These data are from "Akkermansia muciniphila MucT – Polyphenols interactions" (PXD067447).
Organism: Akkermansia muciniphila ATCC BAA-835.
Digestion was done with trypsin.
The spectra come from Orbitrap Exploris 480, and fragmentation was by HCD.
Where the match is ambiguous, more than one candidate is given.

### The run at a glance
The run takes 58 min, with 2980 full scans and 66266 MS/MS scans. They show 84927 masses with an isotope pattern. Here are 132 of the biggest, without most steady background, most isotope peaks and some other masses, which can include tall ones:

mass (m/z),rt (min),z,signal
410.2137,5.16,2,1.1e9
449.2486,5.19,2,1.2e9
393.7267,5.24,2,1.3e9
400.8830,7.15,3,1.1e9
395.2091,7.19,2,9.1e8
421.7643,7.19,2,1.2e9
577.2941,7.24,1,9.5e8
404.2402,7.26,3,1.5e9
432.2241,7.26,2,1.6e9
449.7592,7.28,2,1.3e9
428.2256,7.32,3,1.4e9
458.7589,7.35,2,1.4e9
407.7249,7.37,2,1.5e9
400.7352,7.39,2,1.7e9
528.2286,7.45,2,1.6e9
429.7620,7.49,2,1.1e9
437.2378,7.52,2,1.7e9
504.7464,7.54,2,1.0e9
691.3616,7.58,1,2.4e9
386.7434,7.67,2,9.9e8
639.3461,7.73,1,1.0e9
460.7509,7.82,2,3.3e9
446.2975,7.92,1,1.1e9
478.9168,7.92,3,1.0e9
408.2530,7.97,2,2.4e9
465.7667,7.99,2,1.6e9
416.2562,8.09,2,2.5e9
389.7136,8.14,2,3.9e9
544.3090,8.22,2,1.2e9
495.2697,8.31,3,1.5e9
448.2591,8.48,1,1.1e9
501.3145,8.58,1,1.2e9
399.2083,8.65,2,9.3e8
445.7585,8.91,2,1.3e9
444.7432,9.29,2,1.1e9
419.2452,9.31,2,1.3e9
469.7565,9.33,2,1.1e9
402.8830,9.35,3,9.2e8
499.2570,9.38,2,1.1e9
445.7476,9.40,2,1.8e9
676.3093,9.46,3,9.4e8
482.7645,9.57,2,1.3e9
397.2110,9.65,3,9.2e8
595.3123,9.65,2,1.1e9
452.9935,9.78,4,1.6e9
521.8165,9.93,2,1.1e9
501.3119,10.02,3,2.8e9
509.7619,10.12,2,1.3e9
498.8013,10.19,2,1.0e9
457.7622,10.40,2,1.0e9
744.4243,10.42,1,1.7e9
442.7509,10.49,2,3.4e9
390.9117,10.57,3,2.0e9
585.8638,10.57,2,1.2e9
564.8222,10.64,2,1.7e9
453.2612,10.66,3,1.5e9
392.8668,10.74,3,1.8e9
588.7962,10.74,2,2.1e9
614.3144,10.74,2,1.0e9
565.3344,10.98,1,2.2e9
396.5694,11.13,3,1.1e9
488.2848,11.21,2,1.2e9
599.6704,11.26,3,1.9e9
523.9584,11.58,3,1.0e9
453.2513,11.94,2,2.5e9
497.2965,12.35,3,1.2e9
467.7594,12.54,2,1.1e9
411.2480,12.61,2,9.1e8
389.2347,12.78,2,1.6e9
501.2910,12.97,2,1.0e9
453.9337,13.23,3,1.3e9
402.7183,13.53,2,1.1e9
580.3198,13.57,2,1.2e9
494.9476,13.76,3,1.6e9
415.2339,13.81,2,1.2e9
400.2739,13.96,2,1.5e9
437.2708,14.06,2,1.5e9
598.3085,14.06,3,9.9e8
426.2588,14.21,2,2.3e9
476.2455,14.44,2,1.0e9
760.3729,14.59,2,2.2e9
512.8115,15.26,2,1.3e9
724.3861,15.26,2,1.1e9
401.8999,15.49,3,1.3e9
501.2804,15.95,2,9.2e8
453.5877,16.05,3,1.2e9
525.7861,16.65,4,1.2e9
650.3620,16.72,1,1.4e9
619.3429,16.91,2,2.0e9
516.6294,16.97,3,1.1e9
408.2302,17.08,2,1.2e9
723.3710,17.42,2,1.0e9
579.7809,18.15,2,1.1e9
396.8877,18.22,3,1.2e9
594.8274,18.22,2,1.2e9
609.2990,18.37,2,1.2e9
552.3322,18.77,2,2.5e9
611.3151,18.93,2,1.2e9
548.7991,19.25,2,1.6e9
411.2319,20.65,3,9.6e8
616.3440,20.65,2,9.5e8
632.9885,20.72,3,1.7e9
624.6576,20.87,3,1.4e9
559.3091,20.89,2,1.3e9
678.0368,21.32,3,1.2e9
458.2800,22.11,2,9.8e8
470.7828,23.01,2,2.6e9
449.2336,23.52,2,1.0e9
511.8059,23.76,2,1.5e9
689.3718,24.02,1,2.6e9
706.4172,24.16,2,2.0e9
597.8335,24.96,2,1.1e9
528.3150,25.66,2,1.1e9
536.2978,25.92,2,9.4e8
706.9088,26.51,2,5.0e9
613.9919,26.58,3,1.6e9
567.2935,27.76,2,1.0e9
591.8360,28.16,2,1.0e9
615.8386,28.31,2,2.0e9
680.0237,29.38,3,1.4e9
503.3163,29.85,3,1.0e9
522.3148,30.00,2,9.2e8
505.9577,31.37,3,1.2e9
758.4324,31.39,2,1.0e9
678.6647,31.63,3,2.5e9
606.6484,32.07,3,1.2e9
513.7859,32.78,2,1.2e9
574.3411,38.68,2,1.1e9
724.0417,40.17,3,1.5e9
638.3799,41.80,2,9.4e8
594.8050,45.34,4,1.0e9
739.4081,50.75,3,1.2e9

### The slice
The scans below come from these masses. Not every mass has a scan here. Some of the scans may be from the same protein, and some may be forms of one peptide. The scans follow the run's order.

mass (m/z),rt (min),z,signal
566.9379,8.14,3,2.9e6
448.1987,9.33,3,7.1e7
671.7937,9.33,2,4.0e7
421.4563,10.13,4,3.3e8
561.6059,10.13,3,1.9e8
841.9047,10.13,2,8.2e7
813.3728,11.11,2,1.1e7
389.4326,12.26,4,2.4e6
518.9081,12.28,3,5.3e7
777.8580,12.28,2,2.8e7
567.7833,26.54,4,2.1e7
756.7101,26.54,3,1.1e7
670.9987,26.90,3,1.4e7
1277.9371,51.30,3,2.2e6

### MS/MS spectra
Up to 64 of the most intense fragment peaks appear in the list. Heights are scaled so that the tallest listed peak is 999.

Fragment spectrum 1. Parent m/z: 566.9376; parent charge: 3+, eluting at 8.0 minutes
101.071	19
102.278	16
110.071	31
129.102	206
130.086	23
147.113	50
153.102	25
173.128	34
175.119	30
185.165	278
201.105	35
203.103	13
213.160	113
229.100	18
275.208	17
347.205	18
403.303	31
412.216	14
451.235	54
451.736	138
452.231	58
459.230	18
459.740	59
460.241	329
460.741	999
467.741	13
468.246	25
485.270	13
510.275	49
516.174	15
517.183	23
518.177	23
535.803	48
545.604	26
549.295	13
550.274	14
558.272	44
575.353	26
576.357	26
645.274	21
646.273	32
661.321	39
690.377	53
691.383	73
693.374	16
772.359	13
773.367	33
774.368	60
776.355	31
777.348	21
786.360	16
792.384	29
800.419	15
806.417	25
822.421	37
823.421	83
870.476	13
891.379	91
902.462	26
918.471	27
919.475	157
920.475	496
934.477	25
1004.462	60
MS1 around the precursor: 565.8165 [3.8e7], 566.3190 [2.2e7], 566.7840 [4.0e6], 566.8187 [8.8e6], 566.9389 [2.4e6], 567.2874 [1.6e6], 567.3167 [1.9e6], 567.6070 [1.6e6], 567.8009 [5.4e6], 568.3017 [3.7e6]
Call: ALRDKTDAGMM(ox)DCKK
Estimated confidence: 30%
Competing matches: ALRDKTDAGM(ox)MDCKK, 30%; something unlisted, 40%
Too few site-determining ions to place the modification firmly.
From: Elongation factor Ts (tsf, B2UPX5), if the peptide is right
What each peak is for the leading candidate:
y1-H2O	129.102
y1-NH3	130.086
y1	147.113
y2	275.208
precursor-CH4SO(3+)	545.604
b7	800.419
Apparently also in the isolation window: IVPMDGDKKK [z=2] - b2 213.160, y3 403.303, y5 575.353, y6 690.377, y8 918.471

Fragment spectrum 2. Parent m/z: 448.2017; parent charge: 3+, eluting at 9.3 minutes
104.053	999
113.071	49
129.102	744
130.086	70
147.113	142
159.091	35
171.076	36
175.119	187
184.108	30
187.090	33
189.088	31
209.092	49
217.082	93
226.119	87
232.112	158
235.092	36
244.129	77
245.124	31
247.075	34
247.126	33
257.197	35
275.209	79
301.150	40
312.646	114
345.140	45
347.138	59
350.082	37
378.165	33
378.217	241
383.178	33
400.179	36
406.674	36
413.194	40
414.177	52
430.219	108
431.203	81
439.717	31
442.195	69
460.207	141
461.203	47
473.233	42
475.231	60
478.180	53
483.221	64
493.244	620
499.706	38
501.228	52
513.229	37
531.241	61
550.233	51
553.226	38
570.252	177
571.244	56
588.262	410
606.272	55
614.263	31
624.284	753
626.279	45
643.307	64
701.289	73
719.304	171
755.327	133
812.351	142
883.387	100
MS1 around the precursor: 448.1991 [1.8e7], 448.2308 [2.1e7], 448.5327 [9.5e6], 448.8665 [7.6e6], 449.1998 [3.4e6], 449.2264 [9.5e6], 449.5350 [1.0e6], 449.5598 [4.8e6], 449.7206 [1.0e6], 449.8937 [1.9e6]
Call: DKTDAGMMDCKK
Estimated confidence: 90%
From: Elongation factor Ts (tsf, B2UPX5)
What each peak is:
Imm-M	104.053
y1-H2O	129.102
y1-NH3	130.086
y1	147.113
internal-TD-CO	189.088
internal-TD	217.082
b2-H2O	226.119
internal-CK	232.112
b2	244.129
internal-MD	247.075
y4(2+)	247.126
y2-H2O	257.197
y2	275.209
y5(2+)	312.646
internal-TDAG	345.140
internal-DCK	347.138
internal-MDC	350.082
y6(2+)	378.165
y3	378.217
y7(2+)	406.674
y8(2+)	442.195
b4	460.207
y4-H2O	475.231
internal-MDCK	478.180
y4	493.244
y9(2+)	499.706
b5-H2O	513.229
b5	531.241
y10(2+)	550.233
b6-H2O	570.252
b6-NH3	571.244
b6	588.262
y5-H2O	606.272
y5	624.284
b7-H2O	701.289
b7	719.304
y6	755.327
y7	812.351
y8	883.387

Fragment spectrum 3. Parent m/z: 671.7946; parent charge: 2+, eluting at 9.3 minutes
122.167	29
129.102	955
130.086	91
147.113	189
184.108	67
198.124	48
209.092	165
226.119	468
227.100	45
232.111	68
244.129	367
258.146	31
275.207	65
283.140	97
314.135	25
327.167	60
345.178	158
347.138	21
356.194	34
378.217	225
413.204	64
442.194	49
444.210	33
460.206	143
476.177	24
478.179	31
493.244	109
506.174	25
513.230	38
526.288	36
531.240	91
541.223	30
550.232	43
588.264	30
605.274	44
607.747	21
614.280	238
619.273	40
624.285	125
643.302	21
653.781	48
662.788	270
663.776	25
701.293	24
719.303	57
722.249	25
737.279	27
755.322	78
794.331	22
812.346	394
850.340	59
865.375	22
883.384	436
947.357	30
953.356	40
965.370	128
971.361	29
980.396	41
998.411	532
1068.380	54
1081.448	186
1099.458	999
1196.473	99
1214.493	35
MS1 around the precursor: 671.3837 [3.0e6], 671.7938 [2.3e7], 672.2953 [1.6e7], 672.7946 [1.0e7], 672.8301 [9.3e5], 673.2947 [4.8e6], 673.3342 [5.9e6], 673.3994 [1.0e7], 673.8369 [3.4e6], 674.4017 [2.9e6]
The same neutral mass as scan 2, in a different charge state and at about the same time. The peaks in common include that scan's y3, y4, y5, y6, y7, y8, y8(2+) and y10(2+).
Call: DKTDAGMMDCKK
Estimated confidence: 99%
From: Elongation factor Ts (tsf, B2UPX5)
What each peak is:
y1-H2O	129.102
y1-NH3	130.086
y1	147.113
b2-H2O	226.119
b2-NH3	227.100
internal-CK	232.111
b2	244.129
y2	275.207
b3-H2O	327.167
b3	345.178
internal-DCK	347.138
y3	378.217
y8(2+)	442.194
b4	460.206
internal-MDCK	478.179
y4	493.244
b5-H2O	513.230
b5	531.240
y10-H2O(2+)	541.223
y10(2+)	550.232
b6	588.264
y11-H2O(2+)	605.274
y11(2+)	614.280
y5	624.285
precursor-H2O(2+)	662.788
b7-H2O	701.293
b7	719.303
y6	755.322
y7-H2O	794.331
y7	812.346
b8	850.340
y8-H2O	865.375
y8	883.384
b9-H2O	947.357
b9	965.370
y9-H2O	980.396
y9	998.411
b10	1068.380
y10-H2O	1081.448
y10	1099.458
b11	1196.473

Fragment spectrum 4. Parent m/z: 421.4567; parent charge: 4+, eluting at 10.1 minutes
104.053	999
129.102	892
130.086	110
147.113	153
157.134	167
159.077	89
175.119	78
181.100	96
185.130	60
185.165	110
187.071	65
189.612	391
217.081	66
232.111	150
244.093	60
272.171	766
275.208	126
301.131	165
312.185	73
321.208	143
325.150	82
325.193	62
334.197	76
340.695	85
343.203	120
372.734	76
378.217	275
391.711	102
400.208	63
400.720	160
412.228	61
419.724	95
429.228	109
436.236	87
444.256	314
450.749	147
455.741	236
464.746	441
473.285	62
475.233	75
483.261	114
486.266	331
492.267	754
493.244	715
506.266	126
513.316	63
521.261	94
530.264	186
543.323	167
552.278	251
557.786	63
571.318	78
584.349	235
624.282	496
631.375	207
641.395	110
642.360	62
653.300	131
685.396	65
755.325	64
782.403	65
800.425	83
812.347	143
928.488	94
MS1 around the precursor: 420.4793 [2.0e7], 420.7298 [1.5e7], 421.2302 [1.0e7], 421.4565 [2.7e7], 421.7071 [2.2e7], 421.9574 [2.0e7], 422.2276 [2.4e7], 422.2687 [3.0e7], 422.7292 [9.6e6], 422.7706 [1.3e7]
Against scan 2, this peptide measures about 340.21 Da heavier. Shared peaks include scan 2's y1, y2, y3, y4, y5, y6 and y7. Shifted by that mass: scan 2's b2 to 584.349 (b5 here), b4 to 800.425 (b7 here), b6 to 928.488 (b9 here).
Call: ALRDKTDAGMMDCKK
Estimated confidence: 99%
From: Elongation factor Ts (tsf, B2UPX5)
What each peak is:
Imm-M	104.053
y1-H2O	129.102
y1-NH3	130.086
y1	147.113
a2	157.134
internal-DA-CO	159.077
y3-NH3(2+)	181.100
b2	185.130
internal-DA	187.071
y3(2+)	189.612
internal-TD	217.081
internal-CK	232.111
internal-DAG	244.093
y2	275.208
b6-H2O(2+)	334.197
b6(2+)	343.203
y3	378.217
b7-H2O(2+)	391.711
b7(2+)	400.720
b8(2+)	436.236
b9-H2O(2+)	455.741
b9(2+)	464.746
y4-H2O	475.233
y4	493.244
internal-LRDK	513.316
b10-H2O(2+)	521.261
b10(2+)	530.264
b5	584.349
y5	624.282
b12(2+)	653.300
b6	685.396
y6	755.325
b7	800.425
y7	812.347
b9	928.488

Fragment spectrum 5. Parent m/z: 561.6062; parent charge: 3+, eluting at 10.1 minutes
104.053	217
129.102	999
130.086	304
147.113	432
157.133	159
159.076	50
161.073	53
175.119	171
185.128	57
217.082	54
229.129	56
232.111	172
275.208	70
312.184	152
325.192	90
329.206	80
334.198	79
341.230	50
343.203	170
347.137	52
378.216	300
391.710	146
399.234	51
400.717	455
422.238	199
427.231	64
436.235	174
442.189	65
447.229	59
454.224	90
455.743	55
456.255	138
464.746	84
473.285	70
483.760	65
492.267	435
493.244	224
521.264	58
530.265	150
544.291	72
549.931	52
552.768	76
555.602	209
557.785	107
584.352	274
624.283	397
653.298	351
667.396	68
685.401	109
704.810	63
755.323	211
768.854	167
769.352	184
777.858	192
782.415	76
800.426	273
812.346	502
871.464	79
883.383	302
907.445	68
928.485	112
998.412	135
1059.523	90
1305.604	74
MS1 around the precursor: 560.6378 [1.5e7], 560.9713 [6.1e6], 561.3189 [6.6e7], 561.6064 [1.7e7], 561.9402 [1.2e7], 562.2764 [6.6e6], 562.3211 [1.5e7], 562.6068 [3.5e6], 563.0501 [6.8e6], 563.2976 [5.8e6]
The same neutral mass as scan 4, in a different charge state and at about the same time. Shared peaks include scan 4's b12(2+), y1, y2, y3, y4, y5, y6 and y7.
Call: ALRDKTDAGMMDCKK
Estimated confidence: 99%
From: Elongation factor Ts (tsf, B2UPX5)
What each peak is:
Imm-M	104.053
y1-H2O	129.102
y1-NH3	130.086
y1	147.113
a2	157.133
b2	185.128
internal-TD	217.082
internal-CK	232.111
y2	275.208
b6-H2O(2+)	334.198
b3	341.230
b6(2+)	343.203
internal-DCK	347.137
y3	378.216
b7-H2O(2+)	391.710
b7(2+)	400.717
b8-H2O(2+)	427.231
b8(2+)	436.235
b9-H2O(2+)	455.743
b4	456.255
b9(2+)	464.746
y4	493.244
b10-H2O(2+)	521.264
b10(2+)	530.265
precursor-H2O(3+)	555.602
b5	584.352
y5	624.283
b12(2+)	653.298
b6	685.401
b13(2+)	704.810
y6	755.323
b14(2+)	768.854
b14(2+) iso1	769.352
b7-H2O	782.415
b7	800.426
y7	812.346
b8	871.464
y8	883.383
b9	928.485
y9	998.412
b10	1059.523

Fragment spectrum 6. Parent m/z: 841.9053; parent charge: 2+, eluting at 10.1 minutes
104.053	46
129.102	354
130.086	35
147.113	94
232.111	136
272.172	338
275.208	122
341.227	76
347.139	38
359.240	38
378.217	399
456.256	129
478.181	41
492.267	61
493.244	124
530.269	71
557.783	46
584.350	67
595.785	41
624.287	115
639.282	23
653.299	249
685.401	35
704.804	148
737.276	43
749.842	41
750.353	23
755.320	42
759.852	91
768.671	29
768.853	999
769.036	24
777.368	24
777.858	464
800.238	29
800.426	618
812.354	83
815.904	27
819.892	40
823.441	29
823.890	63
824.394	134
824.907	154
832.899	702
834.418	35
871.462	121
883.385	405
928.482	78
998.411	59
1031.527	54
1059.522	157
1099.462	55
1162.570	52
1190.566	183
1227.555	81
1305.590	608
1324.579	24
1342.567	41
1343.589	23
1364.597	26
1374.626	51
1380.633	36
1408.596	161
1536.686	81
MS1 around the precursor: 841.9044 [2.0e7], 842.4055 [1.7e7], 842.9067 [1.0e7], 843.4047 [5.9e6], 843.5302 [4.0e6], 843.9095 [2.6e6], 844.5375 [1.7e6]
The same neutral mass as scan 5, at another charge and at about the same time. The peaks in common include scan 5's y2, y3, y4, y5, y6, y7, y8 and y9.
Call: ALRDKTDAGMMDCKK
Estimated confidence: 99%
From: Elongation factor Ts (tsf, B2UPX5)
What each peak is:
Imm-M	104.053
y1-H2O	129.102
y1-NH3	130.086
y1	147.113
internal-CK	232.111
y2	275.208
b3	341.227
internal-DCK	347.139
y3	378.217
b4	456.256
internal-MDCK	478.181
y4	493.244
b10(2+)	530.269
b5	584.350
b11(2+)	595.785
y5	624.287
b12(2+)	653.299
b6	685.401
b13(2+)	704.804
y13(2+)	749.842
y6	755.320
b14-H2O(2+)	759.852
b14(2+)	768.853
b7	800.426
y7	812.354
precursor-H2O(2+)	832.899
b8	871.462
y8	883.385
b9	928.482
y9	998.411
a10	1031.527
b10	1059.522
y10	1099.462
a11	1162.570
b11	1190.566
y11	1227.555
b12	1305.590
y12-H2O	1324.579
y12	1342.567
b13	1408.596
b14	1536.686

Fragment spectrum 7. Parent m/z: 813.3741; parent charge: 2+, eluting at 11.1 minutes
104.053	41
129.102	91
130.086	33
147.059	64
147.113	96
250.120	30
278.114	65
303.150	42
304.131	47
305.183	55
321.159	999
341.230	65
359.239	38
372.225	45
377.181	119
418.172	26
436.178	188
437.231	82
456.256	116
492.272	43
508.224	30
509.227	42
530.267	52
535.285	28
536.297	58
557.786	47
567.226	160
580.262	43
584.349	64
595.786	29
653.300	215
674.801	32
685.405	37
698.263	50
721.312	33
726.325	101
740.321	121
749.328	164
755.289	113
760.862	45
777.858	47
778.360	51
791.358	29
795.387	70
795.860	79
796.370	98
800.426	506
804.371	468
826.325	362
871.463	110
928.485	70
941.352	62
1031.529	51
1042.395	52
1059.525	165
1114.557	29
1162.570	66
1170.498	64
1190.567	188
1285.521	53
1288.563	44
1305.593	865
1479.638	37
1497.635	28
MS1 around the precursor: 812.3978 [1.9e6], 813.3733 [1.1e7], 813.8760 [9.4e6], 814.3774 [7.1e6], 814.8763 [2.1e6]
Relative to scan 6, this peptide measures about 57.06 Da lighter. The peaks in common include that scan's b9, b10, b10(2+), b11, b11(2+), b12, b12(2+) and y1. Moved by the same mass, divided by the ion's charge: scan 6's b14 to 1479.638 (b13 here), b14(2+) to 740.321 (b13(2+) here), y3 to 321.159 (y2 here), y5 to 567.226 (y4 here), y6 to 698.263 (y5 here).
Call: ALRDKTDAGMMDC(pam)K
Estimated confidence: 90%
From: Elongation factor Ts (tsf, B2UPX5)
What each peak is:
Imm-M	104.053
y1-H2O	129.102
y1-NH3	130.086
y1	147.113
y2-H2O	303.150
y2-NH3	304.131
y2	321.159
b3	341.230
y3-H2O	418.172
b4	456.256
b10(2+)	530.267
y4	567.226
b5	584.349
b11(2+)	595.786
b12(2+)	653.300
b6	685.405
y5	698.263
y12(2+)	721.312
b13(2+)	740.321
y6	755.289
y13(2+)	777.858
y13(2+) iso1	778.360
b7	800.426
precursor-H2O(2+)	804.371
y7	826.325
b8	871.463
b9	928.485
y8	941.352
a10	1031.529
y9	1042.395
b10	1059.525
a11	1162.570
y10	1170.498
b11	1190.567
y11	1285.521
b12-NH3	1288.563
b12	1305.593
b13	1479.638

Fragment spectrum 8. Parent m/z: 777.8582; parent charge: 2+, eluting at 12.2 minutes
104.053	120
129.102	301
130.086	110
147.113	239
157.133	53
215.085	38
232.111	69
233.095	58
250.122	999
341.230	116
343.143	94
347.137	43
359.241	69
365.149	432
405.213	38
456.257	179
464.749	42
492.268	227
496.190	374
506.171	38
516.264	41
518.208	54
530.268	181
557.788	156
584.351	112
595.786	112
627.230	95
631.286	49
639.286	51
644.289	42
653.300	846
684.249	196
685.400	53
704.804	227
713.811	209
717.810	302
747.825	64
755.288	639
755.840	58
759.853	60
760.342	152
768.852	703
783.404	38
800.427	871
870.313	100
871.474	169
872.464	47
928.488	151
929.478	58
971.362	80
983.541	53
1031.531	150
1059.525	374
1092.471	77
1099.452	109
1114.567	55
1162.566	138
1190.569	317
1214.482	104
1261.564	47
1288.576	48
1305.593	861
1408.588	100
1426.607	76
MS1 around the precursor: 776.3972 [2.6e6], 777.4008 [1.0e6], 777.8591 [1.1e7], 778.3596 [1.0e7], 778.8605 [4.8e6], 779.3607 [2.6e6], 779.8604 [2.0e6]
Compared with scan 7, the neutral mass is about 71.03 Da lighter. The peaks in common include that scan's b9, b10, b10(2+), b11, b11(2+), b12, b12(2+) and y1. Moved by the same mass, divided by the ion's charge: that scan's b13(2+) to 704.804, y2 to 250.122, y4 to 496.190, y5 to 627.230, y6 to 684.249.
Call: ALRDKTDAGMMDCK
Estimated confidence: 99%
From: Elongation factor Ts (tsf, B2UPX5)
What each peak is:
Imm-M	104.053
y1-H2O	129.102
y1-NH3	130.086
y1	147.113
a2	157.133
y2-H2O	232.111
y2-NH3	233.095
y2	250.122
b3	341.230
y3-H2O	347.137
y3	365.149
b4	456.257
b9(2+)	464.749
y4	496.190
b10(2+)	530.268
b5	584.351
b11(2+)	595.786
y5	627.230
b12-H2O(2+)	644.289
b12(2+)	653.300
y6	684.249
b6	685.400
b13(2+)	704.804
y7	755.288
precursor-H2O(2+)	768.852
b7-NH3	783.404
b7	800.427
y8	870.313
b9	928.488
y9	971.362
a10	1031.531
b10	1059.525
y10	1099.452
a11	1162.566
b11	1190.569
y11	1214.482
b12-NH3	1288.576
b12	1305.593

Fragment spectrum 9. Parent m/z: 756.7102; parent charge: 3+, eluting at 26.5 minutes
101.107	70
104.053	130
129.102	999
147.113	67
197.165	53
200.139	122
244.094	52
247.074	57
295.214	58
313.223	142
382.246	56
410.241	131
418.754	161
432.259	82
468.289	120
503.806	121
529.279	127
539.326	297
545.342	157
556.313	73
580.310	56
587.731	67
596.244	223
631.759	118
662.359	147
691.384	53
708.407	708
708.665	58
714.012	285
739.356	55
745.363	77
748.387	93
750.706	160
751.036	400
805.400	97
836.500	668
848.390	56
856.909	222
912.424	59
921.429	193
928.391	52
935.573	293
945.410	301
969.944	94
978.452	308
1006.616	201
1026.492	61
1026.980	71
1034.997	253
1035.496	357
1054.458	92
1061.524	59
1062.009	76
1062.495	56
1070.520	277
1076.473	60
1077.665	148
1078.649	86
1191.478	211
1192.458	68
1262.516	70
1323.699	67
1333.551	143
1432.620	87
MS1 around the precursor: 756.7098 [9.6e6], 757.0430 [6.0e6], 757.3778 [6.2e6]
Call: KALNECNGDMDAAVKYLREK
Estimated confidence: 99%
From: Elongation factor Ts (tsf, B2UPX5)
What each peak is:
a1	101.107
Imm-M	104.053
y1-H2O	129.102
y1	147.113
b2	200.139
internal-NE	244.094
internal-DM	247.074
b3-H2O	295.214
b3	313.223
b4-NH3	410.241
y6(2+)	418.754
y3	432.259
y7(2+)	468.289
y8(2+)	503.806
y9(2+)	539.326
y4	545.342
b5	556.313
b11-NH3(2+)	587.731
b11(2+)	596.244
b12(2+)	631.759
y11(2+)	662.359
y5-NH3	691.384
y5	708.407
y19(3+)	714.012
y13(2+)	748.387
precursor-H2O(3+)	750.706
precursor-NH3(3+)	751.036
y14(2+)	805.400
y6	836.500
y15-NH3(2+)	848.390
y15(2+)	856.909
y16-H2O(2+)	912.424
y16(2+)	921.429
b9-NH3	928.391
y7	935.573
b9	945.410
y17-NH3(2+)	969.944
y17(2+)	978.452
y8	1006.616
y18-NH3(2+)	1026.492
y18(2+)	1034.997
y18(2+) iso1	1035.496
y19-NH3(2+)	1062.009
y19(2+)	1070.520
b11	1191.478
b12	1262.516
y11	1323.699
b13	1333.551
b14	1432.620

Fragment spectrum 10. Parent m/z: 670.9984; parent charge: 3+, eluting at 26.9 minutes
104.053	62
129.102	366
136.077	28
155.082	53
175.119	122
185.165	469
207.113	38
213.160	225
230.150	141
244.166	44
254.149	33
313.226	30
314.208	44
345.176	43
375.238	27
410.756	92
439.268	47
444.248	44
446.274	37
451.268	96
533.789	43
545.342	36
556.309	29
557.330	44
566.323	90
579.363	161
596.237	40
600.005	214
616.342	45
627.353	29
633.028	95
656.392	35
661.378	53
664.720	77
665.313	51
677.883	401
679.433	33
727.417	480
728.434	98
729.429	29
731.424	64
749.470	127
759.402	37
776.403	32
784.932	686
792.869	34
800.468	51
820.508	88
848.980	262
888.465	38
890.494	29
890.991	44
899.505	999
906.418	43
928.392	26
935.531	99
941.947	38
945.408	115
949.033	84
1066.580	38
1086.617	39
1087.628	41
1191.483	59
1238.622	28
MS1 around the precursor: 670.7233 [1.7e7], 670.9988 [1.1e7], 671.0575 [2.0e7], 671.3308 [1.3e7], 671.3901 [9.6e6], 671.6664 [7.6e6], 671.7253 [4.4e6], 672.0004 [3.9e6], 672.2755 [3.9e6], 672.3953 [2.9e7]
Against scan 9, the neutral mass is about 257.14 Da lighter. The peaks in common include that scan's b3, b5, b9, b11 and b11(2+). Moved by the same mass, divided by the ion's charge: scan 9's y3 to 175.119 (y1 here), y5 to 451.268 (y3 here), y6 to 579.363 (y4 here), y8 to 749.470 (y6 here), y8(2+) to 375.238 (y6(2+) here).
Call: KALNECNGDMDAAVKYLR
Estimated confidence: 99%
From: Elongation factor Ts (tsf, B2UPX5)
What each peak is:
Imm-M	104.053
Imm-Y	136.077
y1	175.119
b3	313.226
y6(2+)	375.238
y7(2+)	410.756
y3	451.268
y9(2+)	533.789
b5	556.309
y4	579.363
b11(2+)	596.237
precursor-NH3(3+)	665.313
y6	749.470
y14(2+)	792.869
y7	820.508
y16(2+)	906.418
b9-NH3	928.392
y8	935.531
y17(2+)	941.947
b9	945.408
y9	1066.580
b11	1191.483
y11	1238.622
Apparently also in the isolation window: LVTKDVPIRQEWVGTLR [z=3] - b2 213.160, b3 314.208, y4 446.274, y5 545.342, b5 557.330, y6 731.424

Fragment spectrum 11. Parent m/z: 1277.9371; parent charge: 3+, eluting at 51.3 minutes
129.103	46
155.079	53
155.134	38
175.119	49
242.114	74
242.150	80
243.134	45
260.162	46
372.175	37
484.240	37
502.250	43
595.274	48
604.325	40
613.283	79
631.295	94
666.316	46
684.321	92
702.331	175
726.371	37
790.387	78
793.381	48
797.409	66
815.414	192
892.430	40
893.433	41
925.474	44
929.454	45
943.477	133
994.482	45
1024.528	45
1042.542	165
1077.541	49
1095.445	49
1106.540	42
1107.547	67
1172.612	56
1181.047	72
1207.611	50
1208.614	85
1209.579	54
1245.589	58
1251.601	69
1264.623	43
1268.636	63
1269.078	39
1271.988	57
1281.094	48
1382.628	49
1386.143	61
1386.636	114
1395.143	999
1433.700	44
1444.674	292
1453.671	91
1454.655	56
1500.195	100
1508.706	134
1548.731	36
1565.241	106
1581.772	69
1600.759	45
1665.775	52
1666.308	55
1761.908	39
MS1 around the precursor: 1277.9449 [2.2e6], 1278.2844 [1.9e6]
Call: ASTLEEALQVPM(ox)AEGTTEEYIK(ac)AMCSSIGENMALR
Estimated confidence: 80%
Competing matches: ASTLEEALQVPMAEGTTEEYIK(ac)AM(ox)CSSIGENMALR, 10%
Too few site-determining ions to place the modification firmly.
From: a variant or close relative of Elongation factor Ts (tsf, B2UPX5)
What each peak is for the leading candidate:
y1	175.119
b3-H2O	242.114
internal-LEE	372.175
b5-H2O	484.240
b5	502.250
y5	604.325
b6-H2O	613.283
b6	631.295
b7-H2O	684.321
b7	702.331
y7	790.387
b8-H2O	797.409
b8	815.414
b9-H2O	925.474
b9	943.477
b10-H2O	1024.528
b10	1042.542
y10	1077.541
b12-H2O	1268.636
y13	1382.628
y25-H2O(2+)	1386.636
y27-H2O(2+)	1500.195
y30(2+)	1665.775

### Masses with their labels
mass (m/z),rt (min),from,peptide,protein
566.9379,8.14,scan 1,ALRDKTDAGMM(ox)DCKK (only a guess),"tsf, if the peptide is right"
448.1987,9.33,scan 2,DKTDAGMMDCKK,tsf
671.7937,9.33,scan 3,DKTDAGMMDCKK,tsf
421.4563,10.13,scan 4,ALRDKTDAGMMDCKK,tsf
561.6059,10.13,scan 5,ALRDKTDAGMMDCKK,tsf
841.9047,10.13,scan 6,ALRDKTDAGMMDCKK,tsf
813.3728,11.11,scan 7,ALRDKTDAGMMDC(pam)K,tsf
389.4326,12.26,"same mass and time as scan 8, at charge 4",ALRDKTDAGMMDCK,tsf
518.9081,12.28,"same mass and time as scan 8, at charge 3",ALRDKTDAGMMDCK,tsf
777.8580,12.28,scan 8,ALRDKTDAGMMDCK,tsf
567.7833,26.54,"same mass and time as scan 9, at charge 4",KALNECNGDMDAAVKYLREK,tsf
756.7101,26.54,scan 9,KALNECNGDMDAAVKYLREK,tsf
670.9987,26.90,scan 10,KALNECNGDMDAAVKYLR,tsf
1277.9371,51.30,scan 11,ASTLEEALQVPM(ox)AEGTTEEYIK(ac)AMCSSIGENMALR (site uncertain),a variant or close relative of tsf

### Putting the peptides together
- Scans 2, 3, 4, 5, 6, 7, 8, 9, 10 and 11: 6 peptides of Elongation factor Ts (tsf, B2UPX5) or of its close relatives. Scan 1 may belong here too.